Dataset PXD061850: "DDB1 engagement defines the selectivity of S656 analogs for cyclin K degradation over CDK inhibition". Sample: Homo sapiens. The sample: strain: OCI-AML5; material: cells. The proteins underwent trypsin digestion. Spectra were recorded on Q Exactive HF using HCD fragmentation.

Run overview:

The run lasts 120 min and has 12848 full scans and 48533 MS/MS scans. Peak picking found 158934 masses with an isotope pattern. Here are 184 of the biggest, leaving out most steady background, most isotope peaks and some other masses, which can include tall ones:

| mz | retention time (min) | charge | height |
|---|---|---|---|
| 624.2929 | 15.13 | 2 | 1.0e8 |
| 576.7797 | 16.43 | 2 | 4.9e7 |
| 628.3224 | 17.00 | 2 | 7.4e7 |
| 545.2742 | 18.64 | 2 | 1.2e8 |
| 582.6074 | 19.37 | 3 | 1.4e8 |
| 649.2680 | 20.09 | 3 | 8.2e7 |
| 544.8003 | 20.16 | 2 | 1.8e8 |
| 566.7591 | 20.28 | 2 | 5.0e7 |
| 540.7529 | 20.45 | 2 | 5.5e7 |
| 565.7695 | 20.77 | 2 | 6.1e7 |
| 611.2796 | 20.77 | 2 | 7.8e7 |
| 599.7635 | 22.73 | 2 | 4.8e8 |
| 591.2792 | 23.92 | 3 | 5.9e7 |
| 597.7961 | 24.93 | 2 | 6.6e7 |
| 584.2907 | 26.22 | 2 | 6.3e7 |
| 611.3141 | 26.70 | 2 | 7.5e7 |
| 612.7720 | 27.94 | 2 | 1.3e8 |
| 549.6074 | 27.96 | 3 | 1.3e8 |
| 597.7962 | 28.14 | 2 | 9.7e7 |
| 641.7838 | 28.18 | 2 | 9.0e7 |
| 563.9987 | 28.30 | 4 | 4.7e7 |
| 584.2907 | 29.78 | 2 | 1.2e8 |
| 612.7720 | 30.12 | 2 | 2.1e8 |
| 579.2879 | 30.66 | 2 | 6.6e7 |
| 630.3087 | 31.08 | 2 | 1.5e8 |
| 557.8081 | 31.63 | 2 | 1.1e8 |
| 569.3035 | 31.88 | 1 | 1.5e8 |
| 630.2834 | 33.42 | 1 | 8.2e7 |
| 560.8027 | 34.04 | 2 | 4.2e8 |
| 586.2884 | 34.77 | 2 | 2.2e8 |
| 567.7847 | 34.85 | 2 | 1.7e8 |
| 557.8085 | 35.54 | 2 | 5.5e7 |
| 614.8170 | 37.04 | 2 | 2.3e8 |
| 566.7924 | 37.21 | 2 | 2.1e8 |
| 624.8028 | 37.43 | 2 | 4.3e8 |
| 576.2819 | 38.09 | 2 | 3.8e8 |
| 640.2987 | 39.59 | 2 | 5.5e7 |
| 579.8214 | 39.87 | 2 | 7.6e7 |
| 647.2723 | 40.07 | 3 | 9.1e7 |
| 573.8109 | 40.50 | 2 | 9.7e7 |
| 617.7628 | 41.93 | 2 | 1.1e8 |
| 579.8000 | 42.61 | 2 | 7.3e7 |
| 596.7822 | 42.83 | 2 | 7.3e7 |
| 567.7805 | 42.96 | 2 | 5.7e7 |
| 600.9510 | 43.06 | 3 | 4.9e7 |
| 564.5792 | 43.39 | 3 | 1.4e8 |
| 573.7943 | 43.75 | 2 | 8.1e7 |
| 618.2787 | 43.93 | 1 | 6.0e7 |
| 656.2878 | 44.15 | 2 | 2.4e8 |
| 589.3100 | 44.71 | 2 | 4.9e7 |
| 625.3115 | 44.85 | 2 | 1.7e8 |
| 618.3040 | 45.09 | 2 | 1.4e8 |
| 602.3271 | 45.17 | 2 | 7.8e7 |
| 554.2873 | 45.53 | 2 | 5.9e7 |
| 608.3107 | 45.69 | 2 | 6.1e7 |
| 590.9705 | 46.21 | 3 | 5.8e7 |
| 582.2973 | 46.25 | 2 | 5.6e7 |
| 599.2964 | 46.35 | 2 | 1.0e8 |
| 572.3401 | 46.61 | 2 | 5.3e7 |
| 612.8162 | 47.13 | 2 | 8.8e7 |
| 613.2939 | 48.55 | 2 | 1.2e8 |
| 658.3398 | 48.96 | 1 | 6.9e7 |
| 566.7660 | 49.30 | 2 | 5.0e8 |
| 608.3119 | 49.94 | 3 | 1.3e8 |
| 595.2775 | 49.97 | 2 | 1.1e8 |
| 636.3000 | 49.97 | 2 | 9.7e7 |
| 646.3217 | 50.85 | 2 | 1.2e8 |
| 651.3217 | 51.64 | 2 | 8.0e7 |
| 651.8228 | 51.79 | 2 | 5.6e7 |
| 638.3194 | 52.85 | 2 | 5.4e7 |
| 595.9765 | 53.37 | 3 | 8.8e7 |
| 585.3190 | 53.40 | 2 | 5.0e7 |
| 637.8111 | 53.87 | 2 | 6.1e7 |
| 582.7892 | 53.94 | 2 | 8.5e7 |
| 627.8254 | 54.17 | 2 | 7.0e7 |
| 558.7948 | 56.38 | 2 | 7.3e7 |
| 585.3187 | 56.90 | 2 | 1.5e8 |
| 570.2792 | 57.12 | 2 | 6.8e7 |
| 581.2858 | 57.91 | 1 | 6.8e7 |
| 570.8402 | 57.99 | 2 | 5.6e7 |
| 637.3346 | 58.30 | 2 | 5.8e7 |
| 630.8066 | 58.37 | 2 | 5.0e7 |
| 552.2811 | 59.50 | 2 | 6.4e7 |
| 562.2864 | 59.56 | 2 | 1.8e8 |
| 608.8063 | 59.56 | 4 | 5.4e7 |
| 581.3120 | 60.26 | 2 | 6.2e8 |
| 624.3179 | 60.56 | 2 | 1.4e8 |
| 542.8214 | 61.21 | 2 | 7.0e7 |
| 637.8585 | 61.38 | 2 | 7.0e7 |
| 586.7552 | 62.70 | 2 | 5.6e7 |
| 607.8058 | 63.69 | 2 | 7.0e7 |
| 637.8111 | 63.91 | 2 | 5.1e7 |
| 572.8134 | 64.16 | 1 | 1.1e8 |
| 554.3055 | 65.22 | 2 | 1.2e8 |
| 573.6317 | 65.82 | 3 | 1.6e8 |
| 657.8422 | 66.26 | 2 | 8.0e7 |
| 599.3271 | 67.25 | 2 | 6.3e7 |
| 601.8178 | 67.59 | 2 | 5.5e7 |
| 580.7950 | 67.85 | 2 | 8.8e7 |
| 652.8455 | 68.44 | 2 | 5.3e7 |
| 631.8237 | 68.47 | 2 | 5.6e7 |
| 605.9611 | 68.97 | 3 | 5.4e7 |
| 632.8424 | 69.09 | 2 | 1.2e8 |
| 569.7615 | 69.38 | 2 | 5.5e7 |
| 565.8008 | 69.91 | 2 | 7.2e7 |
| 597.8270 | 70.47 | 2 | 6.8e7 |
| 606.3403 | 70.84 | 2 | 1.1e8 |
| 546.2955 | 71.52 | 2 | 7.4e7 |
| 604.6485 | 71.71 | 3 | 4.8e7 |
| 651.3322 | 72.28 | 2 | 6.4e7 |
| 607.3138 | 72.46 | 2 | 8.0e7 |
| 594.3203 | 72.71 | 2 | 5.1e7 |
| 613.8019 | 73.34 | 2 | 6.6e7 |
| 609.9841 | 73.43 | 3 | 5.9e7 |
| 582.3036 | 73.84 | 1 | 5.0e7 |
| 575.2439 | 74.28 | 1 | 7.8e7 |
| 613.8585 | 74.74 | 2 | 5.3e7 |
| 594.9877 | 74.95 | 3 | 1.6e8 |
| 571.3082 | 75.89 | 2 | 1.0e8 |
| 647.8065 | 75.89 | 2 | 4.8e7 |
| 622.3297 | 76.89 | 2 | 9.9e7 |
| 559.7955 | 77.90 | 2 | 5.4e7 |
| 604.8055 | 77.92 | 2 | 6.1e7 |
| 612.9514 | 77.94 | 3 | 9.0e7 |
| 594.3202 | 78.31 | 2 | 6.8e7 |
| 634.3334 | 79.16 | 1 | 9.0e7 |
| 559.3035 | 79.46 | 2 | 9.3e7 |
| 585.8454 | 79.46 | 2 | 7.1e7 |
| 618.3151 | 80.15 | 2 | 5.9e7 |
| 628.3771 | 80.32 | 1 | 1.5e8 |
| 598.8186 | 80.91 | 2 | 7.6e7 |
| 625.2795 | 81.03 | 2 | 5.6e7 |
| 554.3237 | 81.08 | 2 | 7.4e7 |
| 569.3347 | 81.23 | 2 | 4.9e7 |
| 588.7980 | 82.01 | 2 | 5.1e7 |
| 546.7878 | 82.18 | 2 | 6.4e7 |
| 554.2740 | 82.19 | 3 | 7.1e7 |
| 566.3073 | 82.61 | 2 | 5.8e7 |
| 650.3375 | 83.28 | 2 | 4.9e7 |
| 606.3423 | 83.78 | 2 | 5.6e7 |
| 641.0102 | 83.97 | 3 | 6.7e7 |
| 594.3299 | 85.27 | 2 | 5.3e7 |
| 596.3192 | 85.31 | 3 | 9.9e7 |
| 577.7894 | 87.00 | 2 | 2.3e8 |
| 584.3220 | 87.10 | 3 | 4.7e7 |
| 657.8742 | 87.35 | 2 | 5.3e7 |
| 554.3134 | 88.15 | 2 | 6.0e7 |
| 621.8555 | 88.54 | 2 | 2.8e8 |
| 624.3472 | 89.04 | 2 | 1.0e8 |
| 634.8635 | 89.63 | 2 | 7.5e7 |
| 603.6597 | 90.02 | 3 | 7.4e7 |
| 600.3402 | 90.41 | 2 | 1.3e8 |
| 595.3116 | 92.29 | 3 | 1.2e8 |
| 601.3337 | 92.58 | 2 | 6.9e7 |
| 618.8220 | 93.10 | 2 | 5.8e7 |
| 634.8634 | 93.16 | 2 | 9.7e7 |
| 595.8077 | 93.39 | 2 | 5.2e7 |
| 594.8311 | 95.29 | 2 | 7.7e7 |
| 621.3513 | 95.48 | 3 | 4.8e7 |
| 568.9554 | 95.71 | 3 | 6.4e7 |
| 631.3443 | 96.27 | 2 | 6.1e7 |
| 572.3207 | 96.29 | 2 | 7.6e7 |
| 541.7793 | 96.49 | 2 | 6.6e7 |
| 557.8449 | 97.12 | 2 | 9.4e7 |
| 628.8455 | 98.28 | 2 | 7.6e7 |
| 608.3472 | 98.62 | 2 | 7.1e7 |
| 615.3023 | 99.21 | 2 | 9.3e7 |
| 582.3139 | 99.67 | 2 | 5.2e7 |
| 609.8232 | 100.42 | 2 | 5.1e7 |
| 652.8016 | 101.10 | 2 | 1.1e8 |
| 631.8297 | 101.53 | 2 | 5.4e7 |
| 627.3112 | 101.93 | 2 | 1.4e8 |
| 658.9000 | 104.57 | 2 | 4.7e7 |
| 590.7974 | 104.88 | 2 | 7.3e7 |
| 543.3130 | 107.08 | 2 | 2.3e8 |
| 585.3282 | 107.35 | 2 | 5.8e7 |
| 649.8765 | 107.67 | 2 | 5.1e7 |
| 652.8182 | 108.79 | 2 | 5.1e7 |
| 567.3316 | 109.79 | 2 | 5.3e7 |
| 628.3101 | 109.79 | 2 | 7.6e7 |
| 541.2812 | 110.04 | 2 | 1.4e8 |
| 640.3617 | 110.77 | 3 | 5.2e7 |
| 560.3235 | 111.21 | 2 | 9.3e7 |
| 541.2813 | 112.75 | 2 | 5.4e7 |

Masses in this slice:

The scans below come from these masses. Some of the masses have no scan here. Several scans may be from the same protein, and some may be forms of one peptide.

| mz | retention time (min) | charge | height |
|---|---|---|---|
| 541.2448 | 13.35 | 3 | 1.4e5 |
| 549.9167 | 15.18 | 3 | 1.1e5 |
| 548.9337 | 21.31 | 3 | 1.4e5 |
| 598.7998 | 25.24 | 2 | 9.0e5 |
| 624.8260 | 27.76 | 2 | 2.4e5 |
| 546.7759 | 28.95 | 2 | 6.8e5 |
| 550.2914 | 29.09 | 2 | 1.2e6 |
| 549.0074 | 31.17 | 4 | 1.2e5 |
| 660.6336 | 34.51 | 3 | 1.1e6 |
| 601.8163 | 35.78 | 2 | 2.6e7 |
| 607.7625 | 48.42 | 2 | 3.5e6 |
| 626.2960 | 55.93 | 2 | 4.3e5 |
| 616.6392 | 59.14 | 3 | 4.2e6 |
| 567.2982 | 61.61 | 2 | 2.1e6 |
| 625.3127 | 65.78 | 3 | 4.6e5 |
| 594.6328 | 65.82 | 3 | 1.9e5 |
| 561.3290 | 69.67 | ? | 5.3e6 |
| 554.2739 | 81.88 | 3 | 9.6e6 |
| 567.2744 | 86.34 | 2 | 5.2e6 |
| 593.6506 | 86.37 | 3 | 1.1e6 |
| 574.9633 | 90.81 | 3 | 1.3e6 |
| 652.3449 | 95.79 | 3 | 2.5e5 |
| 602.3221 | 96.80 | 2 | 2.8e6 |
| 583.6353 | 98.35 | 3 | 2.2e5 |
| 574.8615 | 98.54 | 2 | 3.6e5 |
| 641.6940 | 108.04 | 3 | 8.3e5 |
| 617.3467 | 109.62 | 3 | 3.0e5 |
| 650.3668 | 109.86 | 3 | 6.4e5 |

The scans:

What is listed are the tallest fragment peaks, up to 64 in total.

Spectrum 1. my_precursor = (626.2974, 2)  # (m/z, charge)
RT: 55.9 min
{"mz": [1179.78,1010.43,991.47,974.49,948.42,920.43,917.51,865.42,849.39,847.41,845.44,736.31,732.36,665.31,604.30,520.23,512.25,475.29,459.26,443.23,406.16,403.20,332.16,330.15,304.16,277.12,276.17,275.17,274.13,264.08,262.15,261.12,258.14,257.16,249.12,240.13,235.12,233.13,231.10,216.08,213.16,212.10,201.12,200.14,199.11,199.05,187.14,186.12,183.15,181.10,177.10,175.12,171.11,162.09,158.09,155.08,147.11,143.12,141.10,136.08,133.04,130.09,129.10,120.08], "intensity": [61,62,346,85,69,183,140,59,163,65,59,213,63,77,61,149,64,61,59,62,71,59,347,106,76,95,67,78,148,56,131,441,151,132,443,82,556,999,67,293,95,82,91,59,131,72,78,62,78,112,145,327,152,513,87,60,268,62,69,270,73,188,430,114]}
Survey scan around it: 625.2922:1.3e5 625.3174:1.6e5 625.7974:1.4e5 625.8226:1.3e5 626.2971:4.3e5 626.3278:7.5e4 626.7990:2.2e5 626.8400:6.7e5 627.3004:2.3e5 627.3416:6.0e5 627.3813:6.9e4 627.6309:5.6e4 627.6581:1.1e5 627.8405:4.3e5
Shortlist:
* (+26.02)-AYAALTDEESR	0.80
Protein: Translocation protein SEC63 homolog (SEC63, Q9UGP8), if the peptide is right
What each peak is: 233.13 a2; 261.12 b2; 332.16 b3; 991.47 y9; 175.12 y1; 136.08 imm(Y); 736.31 y6; 920.43 y8; 849.39 y7; 520.23 y4; 262.15 y2; 158.09 y1-NH3; 304.16 a3; 732.36 b7; 403.20 b4

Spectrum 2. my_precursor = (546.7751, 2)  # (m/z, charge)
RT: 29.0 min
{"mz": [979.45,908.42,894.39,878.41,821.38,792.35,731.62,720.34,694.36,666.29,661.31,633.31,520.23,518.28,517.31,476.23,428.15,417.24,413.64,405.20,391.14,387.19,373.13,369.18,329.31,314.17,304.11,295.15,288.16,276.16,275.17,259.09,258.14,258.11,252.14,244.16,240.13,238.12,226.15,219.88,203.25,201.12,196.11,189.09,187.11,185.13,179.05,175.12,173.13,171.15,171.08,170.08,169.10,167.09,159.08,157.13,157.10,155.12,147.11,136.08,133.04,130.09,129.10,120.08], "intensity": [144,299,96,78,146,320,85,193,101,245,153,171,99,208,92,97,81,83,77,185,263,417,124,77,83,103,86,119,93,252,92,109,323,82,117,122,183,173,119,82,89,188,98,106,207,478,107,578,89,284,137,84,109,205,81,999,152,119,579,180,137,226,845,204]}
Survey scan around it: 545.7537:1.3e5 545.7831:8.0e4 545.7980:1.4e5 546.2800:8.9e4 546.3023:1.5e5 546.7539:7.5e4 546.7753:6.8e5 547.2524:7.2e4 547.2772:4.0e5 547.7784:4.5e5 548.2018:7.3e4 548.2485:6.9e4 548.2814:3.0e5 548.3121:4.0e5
Shortlist:
* LASTSDIEEK	0.99
Protein: Protein phosphatase 1 regulatory subunit 12A (PPP1R12A, O14974)
What each peak is: 157.13 a2; 129.10 y1-H2O; 147.11 y1; 185.13 b2; 387.19 y3-H2O; 258.14 y2-H2O; 908.42 y8; 391.14 internal STSD; 276.16 y2; 130.09 y1-NH3; 518.28 y4; 720.34 y6; 405.20 y3; 633.31 y5; 821.38 y7; 979.45 y9; 244.16 a3; 304.11 internal TSD

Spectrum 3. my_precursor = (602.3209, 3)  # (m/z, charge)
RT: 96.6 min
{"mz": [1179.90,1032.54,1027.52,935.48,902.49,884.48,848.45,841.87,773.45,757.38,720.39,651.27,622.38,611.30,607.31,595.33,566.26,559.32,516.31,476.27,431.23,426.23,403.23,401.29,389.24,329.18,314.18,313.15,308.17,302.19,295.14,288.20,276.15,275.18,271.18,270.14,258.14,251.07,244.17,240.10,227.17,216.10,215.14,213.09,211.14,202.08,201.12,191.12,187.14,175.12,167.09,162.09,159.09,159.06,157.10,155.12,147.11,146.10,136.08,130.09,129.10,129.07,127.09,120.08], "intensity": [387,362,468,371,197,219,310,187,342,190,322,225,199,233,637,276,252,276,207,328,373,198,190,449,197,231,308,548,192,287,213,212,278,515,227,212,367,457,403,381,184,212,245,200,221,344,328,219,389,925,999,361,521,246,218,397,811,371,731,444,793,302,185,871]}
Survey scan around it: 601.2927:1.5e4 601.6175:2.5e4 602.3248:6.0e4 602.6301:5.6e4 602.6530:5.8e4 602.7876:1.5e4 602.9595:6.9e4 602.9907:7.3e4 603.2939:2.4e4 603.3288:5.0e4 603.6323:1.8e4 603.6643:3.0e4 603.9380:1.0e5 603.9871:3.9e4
Shortlist:
* (+26.02)-FKEQLTPSQIMSLEK	0.80
Protein: Transcription factor A, mitochondrial (TFAM, Q00059), if the peptide is right
What each peak is: 120.08 imm(F); 147.11 y1; 129.10 y1-H2O; 607.31 y5; 313.15 internal PSQ; 130.09 y1-NH3; 431.23 b3; 935.48 y8; 146.10 a1; 258.14 y2-H2O; 1032.54 y9; 476.27 y4; 720.39 y6; 848.45 y7; 302.19 b2; 276.15 y2; 329.18 internal SQI; 295.14 internal PSQ-H2O; 426.23 internal PSQI; 389.24 y3; 403.23 a3

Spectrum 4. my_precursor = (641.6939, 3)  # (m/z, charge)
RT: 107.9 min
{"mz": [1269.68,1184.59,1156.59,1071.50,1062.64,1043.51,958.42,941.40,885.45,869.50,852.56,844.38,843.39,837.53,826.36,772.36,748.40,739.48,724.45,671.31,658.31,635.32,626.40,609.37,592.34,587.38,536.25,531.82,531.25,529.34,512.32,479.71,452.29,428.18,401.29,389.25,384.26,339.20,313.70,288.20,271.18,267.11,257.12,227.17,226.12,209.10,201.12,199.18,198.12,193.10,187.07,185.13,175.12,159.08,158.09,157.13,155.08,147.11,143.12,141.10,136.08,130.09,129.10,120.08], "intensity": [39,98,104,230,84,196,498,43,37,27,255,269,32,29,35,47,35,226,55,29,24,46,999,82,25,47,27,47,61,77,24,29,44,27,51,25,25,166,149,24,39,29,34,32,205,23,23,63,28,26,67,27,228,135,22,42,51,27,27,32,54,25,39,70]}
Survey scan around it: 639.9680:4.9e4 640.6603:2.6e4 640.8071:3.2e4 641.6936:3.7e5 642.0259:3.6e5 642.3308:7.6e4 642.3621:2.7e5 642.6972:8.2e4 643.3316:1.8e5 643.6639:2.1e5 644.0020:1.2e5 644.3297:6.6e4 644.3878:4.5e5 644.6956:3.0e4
Shortlist:
* DATSRPTDNILIPQLIR	0.99
Protein: Translocation protein SEC63 homolog (SEC63, Q9UGP8)
What each peak is: 626.40 y5; 958.42 b9; 844.38 b8; 852.56 y7; 1071.50 b10; 175.12 y1; 739.48 y6; 226.12 internal PQ; 1043.51 a10; 339.20 internal IPQ; 313.70 y5^2; 159.08 a2; 1156.59 a11; 1184.59 b11; 609.37 y5-NH3; 529.34 y4; 187.07 b2; 199.18 internal IL-CO; 531.25 b5; 401.29 y3; 452.29 internal LIPQ; 941.40 b9-NH3; 271.18 y2-NH3; 826.36 b8-H2O; 257.12 b5-H2O^2; 227.17 internal IL; 479.71 b9^2; 198.12 internal PQ-CO; 428.18 internal PTDN; 536.25 b10^2; 384.26 y3-NH3; 288.20 y2; 512.32 y4-NH3; 158.09 y1-NH3
Further peaks fit a co-eluting peptide: ALEHAFQLEHIMDLTR, 3+, precursor 642.00. Ions: 185.13 b2; 389.25 y3; 635.32 y5; 748.40 y6; 885.45 y7

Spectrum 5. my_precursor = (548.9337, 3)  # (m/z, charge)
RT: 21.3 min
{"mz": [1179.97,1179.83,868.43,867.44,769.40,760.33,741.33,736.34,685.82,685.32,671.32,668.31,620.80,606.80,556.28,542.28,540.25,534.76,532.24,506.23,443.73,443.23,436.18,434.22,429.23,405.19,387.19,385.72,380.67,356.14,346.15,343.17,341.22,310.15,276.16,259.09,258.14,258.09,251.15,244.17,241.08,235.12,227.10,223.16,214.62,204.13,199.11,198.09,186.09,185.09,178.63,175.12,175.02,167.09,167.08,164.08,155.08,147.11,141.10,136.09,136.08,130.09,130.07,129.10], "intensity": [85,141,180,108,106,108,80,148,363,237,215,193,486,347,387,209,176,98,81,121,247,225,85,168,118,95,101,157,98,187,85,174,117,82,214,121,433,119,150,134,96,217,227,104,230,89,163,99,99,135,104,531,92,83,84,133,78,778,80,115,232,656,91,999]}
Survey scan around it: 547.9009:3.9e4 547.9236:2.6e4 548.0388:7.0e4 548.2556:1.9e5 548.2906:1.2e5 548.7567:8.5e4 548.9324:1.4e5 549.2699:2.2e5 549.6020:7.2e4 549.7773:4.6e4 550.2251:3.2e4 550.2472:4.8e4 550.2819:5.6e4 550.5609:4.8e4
Shortlist:
* RRDEQLSPEEEEK	0.99
Protein: Fos-related antigen 2 (FOSL2, P15408)
What each peak is: 129.10 y1-H2O; 147.11 y1; 130.09 y1-NH3; 620.80 b10^2; 258.14 y2-H2O; 556.28 b9^2; 685.82 b11^2 iso1; 443.73 b7^2 iso1; 685.32 b11^2; 214.62 b3^2; 227.10 internal PE; 443.23 b7^2; 276.16 y2; 668.31 b5-NH3; 356.14 internal PEE; 868.43 b7-NH3; 540.25 b4-NH3; 343.17 b5^2; 434.22 b7-H2O^2; 199.11 internal PE-CO; 185.09 internal SP; 259.09 internal EE; 760.33 y6; 867.44 b7-H2O; 387.19 y3-H2O; 380.67 y6^2; 241.08 internal EE-H2O; 405.19 y3; 130.07 y2-NH3^2; 167.08 internal SP-H2O; 741.33 b12-NH3^2

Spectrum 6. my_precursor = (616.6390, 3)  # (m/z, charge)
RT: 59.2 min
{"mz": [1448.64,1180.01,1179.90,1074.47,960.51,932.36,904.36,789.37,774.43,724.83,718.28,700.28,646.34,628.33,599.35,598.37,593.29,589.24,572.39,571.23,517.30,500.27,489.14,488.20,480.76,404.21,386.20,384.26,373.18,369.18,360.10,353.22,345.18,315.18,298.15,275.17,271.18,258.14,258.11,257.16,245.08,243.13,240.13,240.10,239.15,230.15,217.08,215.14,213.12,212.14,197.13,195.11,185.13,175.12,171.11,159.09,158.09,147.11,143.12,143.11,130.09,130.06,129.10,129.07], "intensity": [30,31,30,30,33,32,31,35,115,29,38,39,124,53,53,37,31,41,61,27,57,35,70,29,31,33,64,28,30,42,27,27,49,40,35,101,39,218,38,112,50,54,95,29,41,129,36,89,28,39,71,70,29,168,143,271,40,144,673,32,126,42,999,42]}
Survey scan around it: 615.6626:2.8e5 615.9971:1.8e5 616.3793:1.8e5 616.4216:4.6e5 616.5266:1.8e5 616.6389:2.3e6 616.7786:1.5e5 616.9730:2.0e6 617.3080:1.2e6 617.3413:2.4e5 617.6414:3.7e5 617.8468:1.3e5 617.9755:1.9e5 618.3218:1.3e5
Shortlist:
* AVTKDEDEWKELEQK	0.99
Protein: Protein CDV3 homolog (CDV3, Q9UKY7)
What each peak is: 129.10 y1-H2O; 143.12 a2; 159.09 imm(W); 258.14 b5^2; 147.11 y1; 171.11 b2; 230.15 internal TK; 130.09 y1-NH3; 646.34 y5; 774.43 y6; 257.16 y2-H2O; 275.17 y2; 215.14 internal EL-CO; 489.14 internal DEDE; 386.20 y3-H2O; 517.30 y4; 243.13 internal EL; 628.33 y5-H2O; 245.08 internal DE; 345.18 internal TKD; 315.18 internal WK; 212.14 internal TK-H2O; 258.11 internal EQ; 217.08 internal DE-CO; 500.27 y4-NH3; 960.51 y7; 404.21 y3; 480.76 y7^2; 1074.47 b9; 1448.64 y11; 488.20 internal KDED; 240.10 internal EQ-H2O; 724.83 y11^2; 360.10 internal DED

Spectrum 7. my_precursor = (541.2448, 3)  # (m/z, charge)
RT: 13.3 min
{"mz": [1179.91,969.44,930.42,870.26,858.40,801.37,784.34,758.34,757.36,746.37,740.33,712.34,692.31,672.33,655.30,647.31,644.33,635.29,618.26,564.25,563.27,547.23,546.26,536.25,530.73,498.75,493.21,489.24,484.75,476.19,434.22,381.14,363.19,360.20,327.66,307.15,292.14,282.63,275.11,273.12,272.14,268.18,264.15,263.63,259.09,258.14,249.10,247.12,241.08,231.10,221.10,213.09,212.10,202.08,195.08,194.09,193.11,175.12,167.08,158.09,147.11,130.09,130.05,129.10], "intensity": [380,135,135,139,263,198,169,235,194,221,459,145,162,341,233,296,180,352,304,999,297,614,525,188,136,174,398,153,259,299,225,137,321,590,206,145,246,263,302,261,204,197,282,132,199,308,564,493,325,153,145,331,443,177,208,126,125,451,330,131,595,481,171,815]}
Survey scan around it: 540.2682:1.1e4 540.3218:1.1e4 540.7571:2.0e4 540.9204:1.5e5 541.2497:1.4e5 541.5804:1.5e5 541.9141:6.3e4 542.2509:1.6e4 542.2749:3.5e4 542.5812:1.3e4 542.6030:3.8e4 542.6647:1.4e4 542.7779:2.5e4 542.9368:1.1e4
Shortlist:
* KREEEEEEEASEK	0.99
Protein: Pre-mRNA-splicing factor ATP-dependent RNA helicase DHX16 (DHX16, O60231)
What each peak is: 129.10 y1-H2O; 147.11 y1; 130.09 y1-NH3; 672.33 b5; 363.19 y3; 258.14 y2-H2O; 563.27 y5; 655.30 b5-NH3; 434.22 y4; 327.66 b5-H2O^2; 801.37 b6; 268.18 b2-NH3; 644.33 a5; 784.34 b6-NH3; 692.31 y6; 930.42 b7; 263.63 b4-NH3^2

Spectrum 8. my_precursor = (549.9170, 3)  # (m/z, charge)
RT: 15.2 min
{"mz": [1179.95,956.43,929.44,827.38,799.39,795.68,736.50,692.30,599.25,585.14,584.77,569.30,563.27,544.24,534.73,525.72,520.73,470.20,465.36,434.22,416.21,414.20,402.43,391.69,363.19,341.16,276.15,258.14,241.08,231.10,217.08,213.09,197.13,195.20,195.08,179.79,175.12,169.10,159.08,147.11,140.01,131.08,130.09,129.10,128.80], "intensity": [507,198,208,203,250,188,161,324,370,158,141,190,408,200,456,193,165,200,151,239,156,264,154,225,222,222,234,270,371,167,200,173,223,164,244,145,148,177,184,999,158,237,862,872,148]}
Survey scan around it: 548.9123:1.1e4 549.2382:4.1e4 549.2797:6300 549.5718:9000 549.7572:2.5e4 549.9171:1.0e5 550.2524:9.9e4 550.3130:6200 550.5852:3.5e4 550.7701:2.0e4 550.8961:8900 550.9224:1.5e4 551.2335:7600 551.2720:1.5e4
Relative to scan 7, this peptide measures about 26.02 Da heavier. The peaks in common include that scan's y1, y3, y4, y5 and y6. Moved by the same mass: scan 7's b6 to 827.38, b7 to 956.43.
Shortlist:
* (+26.02)-KREEEEEEEASEK	0.70
Protein: Pre-mRNA-splicing factor ATP-dependent RNA helicase DHX16 (DHX16, O60231), if the peptide is right
What each peak is: 147.11 y1; 129.10 y1-H2O; 130.09 y1-NH3; 534.73 b8-NH3^2; 563.27 y5; 599.25 b9-NH3^2; 692.30 y6; 258.14 y2-H2O; 414.20 b6^2; 799.39 a6; 434.22 y4; 131.08 internal AS-CO; 276.15 y2; 341.16 b5-NH3^2; 363.19 y3; 827.38 b6; 470.20 b7-NH3^2; 544.24 precursor-NH3^3; 217.08 internal SE; 956.43 b7; 569.30 b4; 159.08 internal AS; 416.21 y4-H2O

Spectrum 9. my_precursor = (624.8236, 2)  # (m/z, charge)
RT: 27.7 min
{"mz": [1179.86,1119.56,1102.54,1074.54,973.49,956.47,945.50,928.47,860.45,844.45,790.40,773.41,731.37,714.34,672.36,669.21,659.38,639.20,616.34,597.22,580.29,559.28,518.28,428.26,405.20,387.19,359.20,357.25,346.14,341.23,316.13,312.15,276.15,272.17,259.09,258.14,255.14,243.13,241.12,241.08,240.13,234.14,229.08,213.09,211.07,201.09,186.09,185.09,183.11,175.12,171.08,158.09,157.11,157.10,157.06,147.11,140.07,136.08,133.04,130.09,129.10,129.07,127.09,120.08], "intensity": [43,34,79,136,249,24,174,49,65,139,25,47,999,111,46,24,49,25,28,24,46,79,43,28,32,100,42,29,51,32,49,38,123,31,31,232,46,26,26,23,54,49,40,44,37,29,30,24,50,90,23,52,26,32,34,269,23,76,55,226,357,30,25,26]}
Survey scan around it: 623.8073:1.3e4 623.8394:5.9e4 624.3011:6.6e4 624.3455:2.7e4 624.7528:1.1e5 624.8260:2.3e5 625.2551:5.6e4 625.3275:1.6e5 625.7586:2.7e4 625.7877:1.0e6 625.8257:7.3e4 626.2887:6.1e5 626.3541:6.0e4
Compared with scan 2, this peptide measures about 156.10 Da heavier. Recurring here: scan 2's y1, y2, y3 and y4. Shifted by that mass: that scan's b2 to 341.23 (b3 here).
Shortlist:
* RLASTSDIEEK	0.99
Protein: Protein phosphatase 1 regulatory subunit 12A (PPP1R12A, O14974)
What each peak is: 731.37 b7; 129.10 y1-H2O; 147.11 y1; 973.49 b9; 258.14 y2-H2O; 130.09 y1-NH3; 945.50 a9; 844.45 b8; 1074.54 a10; 276.15 y2; 714.34 b7-NH3; 387.19 y3-H2O; 1102.54 b10; 518.28 y4; 341.23 b3; 405.20 y3; 259.09 internal EE; 428.26 b4; 616.34 b6; 243.13 internal IE; 956.47 b9-NH3; 241.08 internal EE-H2O

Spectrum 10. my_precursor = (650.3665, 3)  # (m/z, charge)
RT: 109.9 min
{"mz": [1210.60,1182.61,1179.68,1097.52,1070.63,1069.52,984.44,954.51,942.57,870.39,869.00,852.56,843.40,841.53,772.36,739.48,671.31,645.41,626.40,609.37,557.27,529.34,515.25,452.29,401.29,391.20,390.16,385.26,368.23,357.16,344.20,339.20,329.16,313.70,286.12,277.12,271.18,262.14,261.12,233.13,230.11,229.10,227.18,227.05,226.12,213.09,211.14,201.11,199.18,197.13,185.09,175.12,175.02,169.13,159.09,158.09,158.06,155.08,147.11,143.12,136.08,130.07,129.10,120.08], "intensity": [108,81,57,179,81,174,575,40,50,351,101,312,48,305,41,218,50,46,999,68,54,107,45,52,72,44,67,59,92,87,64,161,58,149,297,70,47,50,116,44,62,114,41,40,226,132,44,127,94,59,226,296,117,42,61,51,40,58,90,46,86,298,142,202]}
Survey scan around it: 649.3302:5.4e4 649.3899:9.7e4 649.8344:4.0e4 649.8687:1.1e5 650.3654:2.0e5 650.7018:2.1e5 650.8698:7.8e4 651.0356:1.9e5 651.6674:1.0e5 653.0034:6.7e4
Relative to scan 4, the neutral mass is about 26.02 Da heavier. Recurring here: that scan's y1, y3, y4, y5, y5^2, y6 and y7. Shifted by that mass: scan 4's b2 to 213.09, b5 to 557.27, b8 to 870.39, b9 to 984.44, b10 to 1097.52.
Shortlist:
* (+26.02)-DATSRPTDNILIPQLIR	0.80
Protein: Translocation protein SEC63 homolog (SEC63, Q9UGP8), if the peptide is right
What each peak is: 626.40 y5; 984.44 b9; 870.39 b8; 852.56 y7; 175.12 y1; 185.09 a2; 226.12 internal PQ; 739.48 y6; 1097.52 b10; 1069.52 a10; 339.20 internal IPQ; 313.70 y5^2; 213.09 b2; 1210.60 b11; 529.34 y4; 869.00 y15^2; 199.18 internal IL-CO; 1182.61 a11; 401.29 y3; 609.37 y5-NH3; 557.27 b5; 452.29 internal LIPQ; 158.09 y1-NH3; 271.18 y2-NH3; 211.14 internal IP; 227.18 internal IL

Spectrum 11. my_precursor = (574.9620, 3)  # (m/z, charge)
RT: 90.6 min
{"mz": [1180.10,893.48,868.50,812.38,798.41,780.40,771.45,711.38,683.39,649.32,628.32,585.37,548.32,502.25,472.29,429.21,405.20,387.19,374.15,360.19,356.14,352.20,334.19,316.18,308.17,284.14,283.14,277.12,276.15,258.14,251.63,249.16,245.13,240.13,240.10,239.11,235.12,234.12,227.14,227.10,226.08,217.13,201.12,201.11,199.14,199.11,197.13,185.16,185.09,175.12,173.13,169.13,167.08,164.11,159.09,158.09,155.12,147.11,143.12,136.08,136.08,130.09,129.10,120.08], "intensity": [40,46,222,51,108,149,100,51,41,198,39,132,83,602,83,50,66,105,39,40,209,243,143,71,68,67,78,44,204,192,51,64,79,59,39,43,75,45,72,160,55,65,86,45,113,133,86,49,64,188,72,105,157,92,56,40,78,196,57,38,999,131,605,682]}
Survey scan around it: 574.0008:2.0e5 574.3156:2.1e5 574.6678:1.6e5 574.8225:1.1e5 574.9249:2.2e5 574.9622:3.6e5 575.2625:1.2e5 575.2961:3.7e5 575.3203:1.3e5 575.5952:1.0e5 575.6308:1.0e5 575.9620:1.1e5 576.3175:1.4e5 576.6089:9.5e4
Shortlist:
* ITHPVYSLYFPEEK	0.99
Protein: Translocation protein SEC63 homolog (SEC63, Q9UGP8)
What each peak is: 136.08 imm(Y); 120.08 imm(F); 129.10 y1-H2O; 502.25 y4; 352.20 b3; 356.14 internal PEE; 276.15 y2; 649.32 y5; 147.11 y1; 258.14 y2-H2O; 227.10 internal PE; 780.40 b7-H2O; 334.19 b3-H2O; 199.11 internal PE-CO; 130.09 y1-NH3; 798.41 b7; 387.19 y3-H2O; 201.12 internal SL; 197.13 b2-H2O; 548.32 b5; 245.13 internal FP; 235.12 internal HP; 173.13 internal SL-CO; 405.20 y3; 217.13 internal FP-CO; 711.38 b6; 251.63 y4^2; 812.38 y6; 893.48 b8-H2O; 239.11 internal TH; 683.39 a6; 360.19 internal PVY

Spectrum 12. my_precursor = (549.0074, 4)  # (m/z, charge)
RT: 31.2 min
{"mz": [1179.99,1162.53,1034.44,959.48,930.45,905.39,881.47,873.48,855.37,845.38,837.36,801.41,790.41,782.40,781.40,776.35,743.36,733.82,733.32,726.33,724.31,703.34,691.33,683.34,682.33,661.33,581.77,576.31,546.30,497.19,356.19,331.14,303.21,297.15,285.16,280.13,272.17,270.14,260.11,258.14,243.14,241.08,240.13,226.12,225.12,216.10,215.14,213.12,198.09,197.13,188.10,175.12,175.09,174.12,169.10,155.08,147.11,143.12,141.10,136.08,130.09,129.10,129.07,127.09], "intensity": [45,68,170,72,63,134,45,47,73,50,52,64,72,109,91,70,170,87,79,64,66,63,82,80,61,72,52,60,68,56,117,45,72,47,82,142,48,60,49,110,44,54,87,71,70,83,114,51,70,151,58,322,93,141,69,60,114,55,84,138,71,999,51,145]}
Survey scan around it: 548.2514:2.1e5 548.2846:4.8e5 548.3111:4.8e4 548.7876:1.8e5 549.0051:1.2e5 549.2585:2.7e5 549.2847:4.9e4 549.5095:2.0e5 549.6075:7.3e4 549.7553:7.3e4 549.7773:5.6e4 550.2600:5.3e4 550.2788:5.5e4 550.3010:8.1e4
Shortlist:
* (+57.02)-VQAMQISSEKEEDDNEKR	0.70
Protein: Protein CDV3 homolog (CDV3, Q9UKY7), if the peptide is right
What each peak is: 129.10 a1; 175.12 y1; 1034.44 y8; 905.39 y7; 356.19 b3; 733.82 y12^2 iso1; 285.16 b2; 733.32 y12^2; 661.33 y5; 303.21 y2; 776.35 y6; 546.30 y4; 1162.53 y9; 724.31 y12-H2O^2; 581.77 y9^2; 845.38 y14-NH3^2; 331.14 internal QAM

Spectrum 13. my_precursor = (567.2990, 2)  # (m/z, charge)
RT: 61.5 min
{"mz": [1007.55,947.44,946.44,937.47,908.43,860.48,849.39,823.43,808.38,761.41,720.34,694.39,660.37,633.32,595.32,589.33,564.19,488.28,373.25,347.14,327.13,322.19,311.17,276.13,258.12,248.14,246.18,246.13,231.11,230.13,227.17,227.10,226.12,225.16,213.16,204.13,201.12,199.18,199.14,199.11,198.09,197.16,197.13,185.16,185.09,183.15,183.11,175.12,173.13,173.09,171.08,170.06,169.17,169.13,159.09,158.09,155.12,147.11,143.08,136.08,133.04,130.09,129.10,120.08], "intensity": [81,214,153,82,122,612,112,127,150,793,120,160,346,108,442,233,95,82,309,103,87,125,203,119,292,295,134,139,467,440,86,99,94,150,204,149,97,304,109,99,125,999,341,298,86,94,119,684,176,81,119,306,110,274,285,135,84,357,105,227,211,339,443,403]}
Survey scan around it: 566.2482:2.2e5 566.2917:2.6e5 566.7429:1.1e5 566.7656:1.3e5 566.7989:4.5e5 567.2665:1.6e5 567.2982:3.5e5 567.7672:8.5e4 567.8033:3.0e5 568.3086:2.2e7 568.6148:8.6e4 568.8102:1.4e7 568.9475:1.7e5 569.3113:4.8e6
Shortlist:
* (+26.02)-LGNEVGYSIR	0.85
Protein: Pre-mRNA-splicing factor ATP-dependent RNA helicase DHX16 (DHX16, O60231)
What each peak is: 175.12 y1; 595.32 y5; 197.13 b2; 169.13 a2; 136.08 imm(Y); 311.17 b3; 694.39 y6; 158.09 y1-NH3; 823.43 y7; 937.47 y8

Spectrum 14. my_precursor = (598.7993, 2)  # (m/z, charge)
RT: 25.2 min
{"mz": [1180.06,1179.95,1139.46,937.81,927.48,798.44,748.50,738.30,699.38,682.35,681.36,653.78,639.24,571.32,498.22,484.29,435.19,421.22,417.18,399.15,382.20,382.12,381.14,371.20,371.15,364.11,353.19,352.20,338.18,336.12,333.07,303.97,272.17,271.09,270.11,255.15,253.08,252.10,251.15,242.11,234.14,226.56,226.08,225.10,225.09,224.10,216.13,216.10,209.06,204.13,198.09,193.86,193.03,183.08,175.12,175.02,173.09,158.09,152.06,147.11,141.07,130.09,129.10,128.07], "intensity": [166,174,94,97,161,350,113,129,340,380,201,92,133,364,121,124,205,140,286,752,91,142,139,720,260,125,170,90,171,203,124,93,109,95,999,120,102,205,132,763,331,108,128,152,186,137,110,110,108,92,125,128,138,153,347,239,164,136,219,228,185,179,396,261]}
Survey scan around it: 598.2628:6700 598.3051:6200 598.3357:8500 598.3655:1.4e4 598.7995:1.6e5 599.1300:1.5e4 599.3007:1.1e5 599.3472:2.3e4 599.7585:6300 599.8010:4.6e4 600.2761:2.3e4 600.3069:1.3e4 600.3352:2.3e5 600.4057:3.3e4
Shortlist:
* (+26.02)-ENEVQSLHSK	0.85
Protein: Kinectin (KTN1, Q86UP2)
What each peak is: 270.11 b2; 242.11 a2; 399.15 b3; 371.20 y3; 129.10 y1-H2O; 682.35 y6-NH3; 571.32 y5; 798.44 y7; 699.38 y6; 234.14 y2; 128.07 a1; 371.15 a3; 147.11 y1; 252.10 b2-H2O; 681.36 y6-H2O; 130.09 y1-NH3; 338.18 internal SLH; 353.19 y3-H2O; 927.48 y8; 225.10 internal HS; 382.12 b3-NH3; 381.14 b3-H2O; 251.15 internal LH; 198.09 internal QS-H2O; 484.29 y4; 498.22 b4; 216.10 internal QS; 216.13 y2-H2O; 253.08 b2-NH3

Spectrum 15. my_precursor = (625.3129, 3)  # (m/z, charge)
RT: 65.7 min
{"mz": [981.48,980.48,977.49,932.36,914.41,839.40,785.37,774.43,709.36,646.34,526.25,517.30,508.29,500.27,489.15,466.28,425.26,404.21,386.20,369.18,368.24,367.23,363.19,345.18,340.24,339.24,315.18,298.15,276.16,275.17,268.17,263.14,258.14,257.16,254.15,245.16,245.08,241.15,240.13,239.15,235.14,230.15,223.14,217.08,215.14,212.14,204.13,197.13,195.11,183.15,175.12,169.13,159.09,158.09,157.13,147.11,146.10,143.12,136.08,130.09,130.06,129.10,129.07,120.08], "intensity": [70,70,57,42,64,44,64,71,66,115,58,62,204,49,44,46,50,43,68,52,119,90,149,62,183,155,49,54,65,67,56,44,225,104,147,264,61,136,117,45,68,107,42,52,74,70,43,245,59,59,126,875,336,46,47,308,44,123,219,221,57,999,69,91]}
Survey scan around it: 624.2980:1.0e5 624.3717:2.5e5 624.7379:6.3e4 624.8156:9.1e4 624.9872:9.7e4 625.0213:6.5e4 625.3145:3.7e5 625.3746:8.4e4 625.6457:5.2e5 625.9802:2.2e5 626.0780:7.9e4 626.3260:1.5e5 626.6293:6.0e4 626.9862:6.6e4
Relative to scan 6, the neutral mass is about 26.02 Da heavier. Recurring here: scan 6's y1, y2, y3, y4, y5 and y6. Moved by the same mass: scan 6's b2 to 197.13.
Shortlist:
* (+26.02)-AVTKDEDEWKELEQK	0.80
Protein: Protein CDV3 homolog (CDV3, Q9UKY7), if the peptide is right
What each peak is: 129.10 y1-H2O; 169.13 a2; 159.09 imm(W); 147.11 y1; 197.13 b2; 258.14 y2-NH3; 130.09 y1-NH3; 646.34 y5; 257.16 y2-H2O; 774.43 y6; 386.20 y3-H2O; 275.17 y2; 785.37 b7; 914.41 b8; 345.18 internal TKD; 517.30 y4; 500.27 y4-NH3; 489.15 internal DEDE; 839.40 y13^2; 404.21 y3

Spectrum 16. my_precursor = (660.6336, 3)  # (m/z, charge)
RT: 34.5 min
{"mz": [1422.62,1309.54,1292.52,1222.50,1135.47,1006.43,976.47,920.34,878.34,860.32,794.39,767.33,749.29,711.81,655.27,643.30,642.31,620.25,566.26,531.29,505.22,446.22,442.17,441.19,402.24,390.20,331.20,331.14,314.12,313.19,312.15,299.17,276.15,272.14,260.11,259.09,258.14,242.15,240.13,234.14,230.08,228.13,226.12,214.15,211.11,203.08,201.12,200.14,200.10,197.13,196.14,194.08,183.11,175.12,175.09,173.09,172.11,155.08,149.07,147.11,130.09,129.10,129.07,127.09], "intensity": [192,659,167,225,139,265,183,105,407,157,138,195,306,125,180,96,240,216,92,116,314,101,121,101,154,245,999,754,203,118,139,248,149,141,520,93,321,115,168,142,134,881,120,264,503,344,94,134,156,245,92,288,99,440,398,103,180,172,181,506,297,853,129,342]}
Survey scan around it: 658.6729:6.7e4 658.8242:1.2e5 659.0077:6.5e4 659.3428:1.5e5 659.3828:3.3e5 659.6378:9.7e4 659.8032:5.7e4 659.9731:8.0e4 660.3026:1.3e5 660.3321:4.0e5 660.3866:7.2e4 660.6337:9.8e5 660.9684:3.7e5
Shortlist:
* VQAMQISSEKEEDDNEK	0.99
Protein: Protein CDV3 homolog (CDV3, Q9UKY7)
What each peak is: 228.13 b2; 129.10 y1-H2O; 331.14 internal QAM; 1309.54 y11; 260.11 internal MQ; 147.11 y1; 211.11 b2-NH3; 878.34 y7; 175.09 internal AM-CO; 203.08 internal AM; 258.14 y2-H2O; 505.22 y4; 749.29 y6; 130.09 y1-NH3; 1006.43 y8; 214.15 internal QI-CO; 299.17 b3; 390.20 y3; 1222.50 y10; 620.25 y5; 767.33 y13-NH3^2; 1422.62 y12; 172.11 internal QA-CO; 655.27 y11^2; 1292.52 y11-NH3; 860.32 y7-H2O; 200.10 internal QA; 276.15 y2; 1135.47 y9; 200.14 a2; 230.08 internal DN; 711.81 y12^2; 242.15 internal QI; 183.11 internal IS-H2O; 201.12 internal IS; 259.09 internal EE

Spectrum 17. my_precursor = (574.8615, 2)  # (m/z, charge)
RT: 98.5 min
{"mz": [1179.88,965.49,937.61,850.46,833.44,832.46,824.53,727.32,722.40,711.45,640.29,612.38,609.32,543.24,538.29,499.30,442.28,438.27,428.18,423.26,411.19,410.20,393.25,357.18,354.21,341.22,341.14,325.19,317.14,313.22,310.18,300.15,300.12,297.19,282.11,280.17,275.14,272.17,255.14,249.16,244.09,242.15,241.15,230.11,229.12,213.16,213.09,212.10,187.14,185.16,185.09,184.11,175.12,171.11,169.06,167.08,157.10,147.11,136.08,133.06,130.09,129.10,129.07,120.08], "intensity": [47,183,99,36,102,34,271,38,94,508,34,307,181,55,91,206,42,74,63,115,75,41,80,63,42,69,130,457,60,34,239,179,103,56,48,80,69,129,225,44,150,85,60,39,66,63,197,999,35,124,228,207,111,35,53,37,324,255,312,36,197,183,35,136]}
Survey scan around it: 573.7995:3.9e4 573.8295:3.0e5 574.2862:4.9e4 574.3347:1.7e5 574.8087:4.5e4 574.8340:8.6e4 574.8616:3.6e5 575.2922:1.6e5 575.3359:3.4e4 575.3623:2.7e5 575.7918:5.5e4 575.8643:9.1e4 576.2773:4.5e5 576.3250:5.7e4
Shortlist:
* (+26.02)-ANLIVLGAVPR	0.90
Protein: Armadillo repeat-containing protein 8 (ARMC8, Q8IUR7)
What each peak is: 212.10 b2; 711.45 y7; 325.19 b3; 612.38 y6; 824.53 y8; 255.14 y2-NH3; 184.11 a2; 499.30 y5; 272.17 y2; 185.16 internal IV-CO; 175.12 y1; 937.61 y9; 242.15 internal LGA; 438.27 b4; 341.22 internal NLI; 213.16 internal IV; 297.19 a3; 354.21 y3-NH3; 442.28 y4; 171.11 internal LG; 129.07 internal GA

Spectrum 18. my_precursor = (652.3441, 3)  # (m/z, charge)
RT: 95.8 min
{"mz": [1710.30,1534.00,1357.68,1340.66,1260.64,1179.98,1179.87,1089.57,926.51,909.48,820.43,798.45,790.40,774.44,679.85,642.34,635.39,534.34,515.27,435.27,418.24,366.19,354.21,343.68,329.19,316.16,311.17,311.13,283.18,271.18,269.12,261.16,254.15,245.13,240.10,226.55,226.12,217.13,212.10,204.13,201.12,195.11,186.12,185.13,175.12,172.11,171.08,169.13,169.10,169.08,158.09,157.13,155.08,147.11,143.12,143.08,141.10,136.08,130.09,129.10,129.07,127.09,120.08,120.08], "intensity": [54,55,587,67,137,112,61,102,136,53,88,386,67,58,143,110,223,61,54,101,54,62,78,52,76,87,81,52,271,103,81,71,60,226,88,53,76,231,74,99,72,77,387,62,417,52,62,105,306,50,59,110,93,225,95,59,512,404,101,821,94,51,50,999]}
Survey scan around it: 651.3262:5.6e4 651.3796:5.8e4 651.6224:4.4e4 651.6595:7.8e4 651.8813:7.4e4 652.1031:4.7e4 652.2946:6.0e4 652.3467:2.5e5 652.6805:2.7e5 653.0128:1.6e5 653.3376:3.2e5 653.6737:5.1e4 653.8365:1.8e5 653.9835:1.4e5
Shortlist:
* FPAPGKPGNYQYTVFLR	0.99
Protein: Translocation protein SEC63 homolog (SEC63, Q9UGP8)
What each peak is: 120.08 imm(F); 1357.68 y11; 141.10 internal PA-CO; 175.12 y1; 136.08 imm(Y); 186.12 internal GK; 798.45 y6; 169.10 internal PA; 283.18 internal PGK; 217.13 a2; 245.13 b2; 635.39 y5; 1260.64 y10; 926.51 y7; 271.18 y2-NH3; 1089.57 y8; 435.27 y3; 155.08 internal PG; 820.43 y14^2; 316.16 b3; 269.12 internal PGN; 354.21 internal APGK; 226.12 internal APG; 201.12 internal TV; 261.16 internal FL; 1340.66 y11-NH3; 534.34 y4; 158.09 y1-NH3; 418.24 y3-NH3; 909.48 y7-NH3; 127.09 internal PG-CO

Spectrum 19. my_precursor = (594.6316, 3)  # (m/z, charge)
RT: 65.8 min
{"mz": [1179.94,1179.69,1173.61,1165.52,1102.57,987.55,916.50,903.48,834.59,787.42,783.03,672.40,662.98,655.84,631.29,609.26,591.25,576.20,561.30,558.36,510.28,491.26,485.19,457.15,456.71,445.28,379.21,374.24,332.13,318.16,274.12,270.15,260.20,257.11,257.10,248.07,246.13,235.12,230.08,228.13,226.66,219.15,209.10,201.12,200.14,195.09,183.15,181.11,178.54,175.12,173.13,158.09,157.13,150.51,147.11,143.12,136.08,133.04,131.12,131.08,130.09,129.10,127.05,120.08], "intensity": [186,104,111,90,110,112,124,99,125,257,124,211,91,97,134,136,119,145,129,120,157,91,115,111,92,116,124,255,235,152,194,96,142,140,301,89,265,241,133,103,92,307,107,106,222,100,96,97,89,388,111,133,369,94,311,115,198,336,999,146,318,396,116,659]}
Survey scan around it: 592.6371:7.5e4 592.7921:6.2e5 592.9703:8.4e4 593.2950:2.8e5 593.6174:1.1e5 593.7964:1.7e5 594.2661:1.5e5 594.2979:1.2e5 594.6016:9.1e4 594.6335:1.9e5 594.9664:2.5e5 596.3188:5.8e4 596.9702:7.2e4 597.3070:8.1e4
Shortlist:
* LC(+57.02)PTHADSLN(+0.98)NLANIK	0.95
Protein: UDP-N-acetylglucosamine--peptide N-acetylglucosaminyltransferase 110 kDa subunit (OGT, O15294)
What each peak is: 129.10 y1-H2O; 133.04 imm(C(cam)); 130.09 y1-NH3; 147.11 y1; 246.13 a2; 787.42 y7; 374.24 y3; 672.40 y6; 274.12 b2; 260.20 y2; 609.26 internal PTHADS; 558.36 y5; 445.28 y4; 987.55 y9; 1173.61 y11; 1102.57 y10; 655.84 y12^2

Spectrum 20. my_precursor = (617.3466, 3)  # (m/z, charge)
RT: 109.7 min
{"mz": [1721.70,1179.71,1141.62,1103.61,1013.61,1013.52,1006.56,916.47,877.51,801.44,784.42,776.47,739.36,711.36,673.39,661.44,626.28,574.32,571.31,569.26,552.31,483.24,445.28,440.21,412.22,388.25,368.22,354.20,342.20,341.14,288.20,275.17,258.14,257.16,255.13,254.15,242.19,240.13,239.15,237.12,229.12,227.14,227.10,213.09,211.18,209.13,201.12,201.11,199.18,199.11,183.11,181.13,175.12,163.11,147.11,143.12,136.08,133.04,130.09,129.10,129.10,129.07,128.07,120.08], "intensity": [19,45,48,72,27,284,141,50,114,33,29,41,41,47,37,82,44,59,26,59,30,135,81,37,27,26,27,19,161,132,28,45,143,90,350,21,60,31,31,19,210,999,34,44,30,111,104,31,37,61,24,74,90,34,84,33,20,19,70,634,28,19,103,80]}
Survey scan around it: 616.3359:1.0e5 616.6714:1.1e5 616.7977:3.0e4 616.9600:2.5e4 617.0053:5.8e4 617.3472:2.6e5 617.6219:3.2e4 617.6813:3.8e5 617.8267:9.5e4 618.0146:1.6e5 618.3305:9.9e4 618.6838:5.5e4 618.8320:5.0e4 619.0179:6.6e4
Shortlist:
* (+26.02)-EVIDLLKPDQVEGIQK	0.90
Protein: Kinectin (KTN1, Q86UP2)
What each peak is: 227.14 a2; 129.10 y1-H2O; 255.13 b2; 1013.52 y9; 229.12 internal ID; 342.20 internal IDL; 258.14 y2-NH3; 483.24 b4; 341.14 internal PDQ; 201.12 internal ID-CO; 128.07 a1; 257.16 y2-H2O; 147.11 y1; 445.28 y4; 130.09 y1-NH3; 242.19 internal LK; 574.32 y5; 569.26 internal PDQVE; 916.47 y8; 1141.62 y10; 275.17 y2; 626.28 internal PDQVEG; 213.09 internal PD; 440.21 internal PDQV; 673.39 y6; 801.44 y7; 784.42 y7-NH3; 368.22 b3; 388.25 y3; 571.31 y10^2; 237.12 b2-H2O

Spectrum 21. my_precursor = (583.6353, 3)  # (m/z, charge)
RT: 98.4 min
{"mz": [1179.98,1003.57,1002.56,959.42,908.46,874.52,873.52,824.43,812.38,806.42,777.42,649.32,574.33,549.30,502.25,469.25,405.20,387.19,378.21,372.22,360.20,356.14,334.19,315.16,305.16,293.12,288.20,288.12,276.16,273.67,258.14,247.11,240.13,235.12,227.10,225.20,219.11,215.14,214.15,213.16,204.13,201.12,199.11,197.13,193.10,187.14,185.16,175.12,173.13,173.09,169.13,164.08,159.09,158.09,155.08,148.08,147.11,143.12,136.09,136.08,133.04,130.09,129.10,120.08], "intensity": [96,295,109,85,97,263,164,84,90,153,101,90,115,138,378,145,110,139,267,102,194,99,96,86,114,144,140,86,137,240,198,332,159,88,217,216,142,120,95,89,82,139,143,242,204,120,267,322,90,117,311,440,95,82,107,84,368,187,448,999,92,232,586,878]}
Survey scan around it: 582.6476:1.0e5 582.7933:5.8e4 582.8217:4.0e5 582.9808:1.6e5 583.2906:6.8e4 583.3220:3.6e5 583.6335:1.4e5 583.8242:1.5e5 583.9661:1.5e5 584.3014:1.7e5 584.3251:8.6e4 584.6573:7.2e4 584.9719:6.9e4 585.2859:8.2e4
Relative to scan 11, this peptide measures about 26.02 Da heavier. Recurring here: scan 11's y1, y2, y3, y4, y5 and y6. Shifted by that mass: that scan's b3 to 378.21, b5 to 574.33, b7 to 824.43.
Shortlist:
* (+26.02)-ITHPVYSLYFPEEK	0.75
Protein: Translocation protein SEC63 homolog (SEC63, Q9UGP8), if the peptide is right
What each peak is: 136.08 imm(Y); 120.08 imm(F); 129.10 y1-H2O; 502.25 y4; 147.11 y1; 378.21 b3; 130.09 y1-NH3; 258.14 y2-H2O; 360.20 b3-H2O; 806.42 b7-H2O; 469.25 b8^2; 387.19 y3-H2O; 276.16 y2; 574.33 b5; 405.20 y3; 356.14 internal PEE; 334.19 internal HPV; 649.32 y5; 812.38 y6; 213.16 a2; 824.43 b7

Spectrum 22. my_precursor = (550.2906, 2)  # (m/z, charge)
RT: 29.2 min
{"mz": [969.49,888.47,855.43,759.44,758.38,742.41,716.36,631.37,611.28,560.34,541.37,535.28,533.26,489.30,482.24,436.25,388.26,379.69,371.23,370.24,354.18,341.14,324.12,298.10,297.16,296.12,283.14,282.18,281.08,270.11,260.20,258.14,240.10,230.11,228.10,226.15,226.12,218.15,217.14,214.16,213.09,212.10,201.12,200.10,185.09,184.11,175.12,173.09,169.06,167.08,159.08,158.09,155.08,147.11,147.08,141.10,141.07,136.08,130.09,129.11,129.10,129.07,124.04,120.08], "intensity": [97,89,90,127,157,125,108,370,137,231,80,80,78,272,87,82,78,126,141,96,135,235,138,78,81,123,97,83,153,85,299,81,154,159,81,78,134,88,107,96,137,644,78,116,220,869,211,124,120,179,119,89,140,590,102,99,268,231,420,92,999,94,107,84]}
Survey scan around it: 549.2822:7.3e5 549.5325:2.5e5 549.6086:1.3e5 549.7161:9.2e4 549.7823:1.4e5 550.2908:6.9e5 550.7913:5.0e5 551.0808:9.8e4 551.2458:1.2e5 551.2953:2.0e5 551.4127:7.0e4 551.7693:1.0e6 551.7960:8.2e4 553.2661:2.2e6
Shortlist:
* (+26.02)-NAEQAATQLK	0.90
Protein: Kinectin (KTN1, Q86UP2)
What each peak is: 129.10 y1-H2O; 184.11 a2; 212.10 b2; 147.11 y1; 130.09 y1-NH3; 631.37 y6; 260.20 y2; 489.30 y4; 141.07 b1; 341.14 b3; 560.34 y5; 230.11 internal TQ; 371.23 y3-NH3; 155.08 internal AT-H2O; 324.12 b3-NH3; 611.28 b6; 759.44 y7; 742.41 y7-NH3; 173.09 internal AT; 200.10 internal QA; 370.24 y3-H2O; 888.47 y8; 388.26 y3

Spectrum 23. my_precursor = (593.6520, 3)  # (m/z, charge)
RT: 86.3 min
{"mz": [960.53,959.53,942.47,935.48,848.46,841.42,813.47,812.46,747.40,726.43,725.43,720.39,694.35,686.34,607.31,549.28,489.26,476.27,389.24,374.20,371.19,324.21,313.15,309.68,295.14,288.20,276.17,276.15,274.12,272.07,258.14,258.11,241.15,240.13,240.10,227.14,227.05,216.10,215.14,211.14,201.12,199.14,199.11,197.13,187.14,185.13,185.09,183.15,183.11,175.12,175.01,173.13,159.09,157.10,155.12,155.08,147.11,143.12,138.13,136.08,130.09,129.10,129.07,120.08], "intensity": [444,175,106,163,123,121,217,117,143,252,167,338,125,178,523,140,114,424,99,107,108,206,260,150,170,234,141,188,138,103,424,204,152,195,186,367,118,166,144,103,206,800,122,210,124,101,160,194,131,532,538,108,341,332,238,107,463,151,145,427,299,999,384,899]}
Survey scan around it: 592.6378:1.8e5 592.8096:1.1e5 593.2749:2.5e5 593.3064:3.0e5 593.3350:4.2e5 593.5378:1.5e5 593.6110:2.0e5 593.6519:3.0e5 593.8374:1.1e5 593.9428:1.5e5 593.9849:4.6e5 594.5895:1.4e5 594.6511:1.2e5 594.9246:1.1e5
Shortlist:
* FKEQLTPSQIMSLEK	0.99
Protein: Transcription factor A, mitochondrial (TFAM, Q00059)
What each peak is: 129.10 y1-H2O; 120.08 imm(F); 607.31 y5; 147.11 y1; 476.27 y4; 258.14 y2-H2O; 720.39 y6; 130.09 y1-NH3; 313.15 internal PSQ; 276.15 y2; 295.14 internal PSQ-H2O; 935.48 y8; 747.40 b6; 276.17 b2; 848.46 y7; 371.19 internal EQL; 374.20 b6^2; 389.24 y3

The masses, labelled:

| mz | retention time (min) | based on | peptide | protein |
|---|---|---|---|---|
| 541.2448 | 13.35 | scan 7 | KREEEEEEEASEK | DHX16 |
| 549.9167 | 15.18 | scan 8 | (+26.02)-KREEEEEEEASEK (uncertain) | DHX16, if the peptide is right |
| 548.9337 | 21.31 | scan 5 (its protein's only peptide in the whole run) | RRDEQLSPEEEEK | FOSL2 (rests on one peptide) |
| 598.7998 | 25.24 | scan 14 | (+26.02)-ENEVQSLHSK | KTN1 |
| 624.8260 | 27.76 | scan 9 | RLASTSDIEEK | PPP1R12A |
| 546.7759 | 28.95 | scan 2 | LASTSDIEEK | PPP1R12A |
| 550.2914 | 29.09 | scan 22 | (+26.02)-NAEQAATQLK | KTN1 |
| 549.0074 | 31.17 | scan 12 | (+57.02)-VQAMQISSEKEEDDNEKR (uncertain) | CDV3, if the peptide is right |
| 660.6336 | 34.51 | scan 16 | VQAMQISSEKEEDDNEK | CDV3 |
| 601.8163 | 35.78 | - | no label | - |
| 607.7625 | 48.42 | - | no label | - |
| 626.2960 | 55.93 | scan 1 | (+26.02)-AYAALTDEESR (uncertain) | SEC63, if the peptide is right |
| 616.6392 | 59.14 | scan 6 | AVTKDEDEWKELEQK | CDV3 |
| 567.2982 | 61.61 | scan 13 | (+26.02)-LGNEVGYSIR | DHX16 |
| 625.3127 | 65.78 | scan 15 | (+26.02)-AVTKDEDEWKELEQK (uncertain) | CDV3, if the peptide is right |
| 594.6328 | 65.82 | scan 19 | LC(+57.02)PTHADSLN(+0.98)NLANIK | OGT |
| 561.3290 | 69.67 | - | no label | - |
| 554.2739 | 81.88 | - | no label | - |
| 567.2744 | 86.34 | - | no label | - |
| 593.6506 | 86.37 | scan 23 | FKEQLTPSQIMSLEK | TFAM |
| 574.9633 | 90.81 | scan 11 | ITHPVYSLYFPEEK | SEC63 |
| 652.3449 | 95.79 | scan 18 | FPAPGKPGNYQYTVFLR | SEC63 |
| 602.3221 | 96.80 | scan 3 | (+26.02)-FKEQLTPSQIMSLEK (uncertain) | TFAM, if the peptide is right |
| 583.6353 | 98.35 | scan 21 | (+26.02)-ITHPVYSLYFPEEK (uncertain) | SEC63, if the peptide is right |
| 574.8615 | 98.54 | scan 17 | (+26.02)-ANLIVLGAVPR | ARMC8 |
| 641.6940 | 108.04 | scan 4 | DATSRPTDNILIPQLIR | SEC63 |
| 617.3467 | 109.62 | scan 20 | (+26.02)-EVIDLLKPDQVEGIQK | KTN1 |
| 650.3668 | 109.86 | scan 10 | (+26.02)-DATSRPTDNILIPQLIR (uncertain) | SEC63, if the peptide is right |

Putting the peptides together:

- Scans 2 and 9: 2 peptides of Protein phosphatase 1 regulatory subunit 12A (PPP1R12A, O14974). These scans cover residues 504-514 of its 1030 residues.
- Scans 4, 11 and 18: 3 peptides of Translocation protein SEC63 homolog (SEC63, Q9UGP8). These scans cover residues 263-279, 634-647 and 683-699 of its 760 residues. Scans 1, 10 and 21 may belong here too.
- Scans 6 and 16: 2 peptides of Protein CDV3 homolog (CDV3, Q9UKY7). These scans cover residues 77-91 and 100-116 of its 258 residues. Scans 12 and 15 may belong here too.
- Scans 7 and 13: 2 peptides of Pre-mRNA-splicing factor ATP-dependent RNA helicase DHX16 (DHX16, O60231). These scans cover residues 131-143 and 473-482 of its 1041 residues. Scan 8 may belong here too.
- Scans 14, 20 and 22: 3 peptides of Kinectin (KTN1, Q86UP2). These scans cover residues 250-265, 478-487 and 526-535 of its 1357 residues.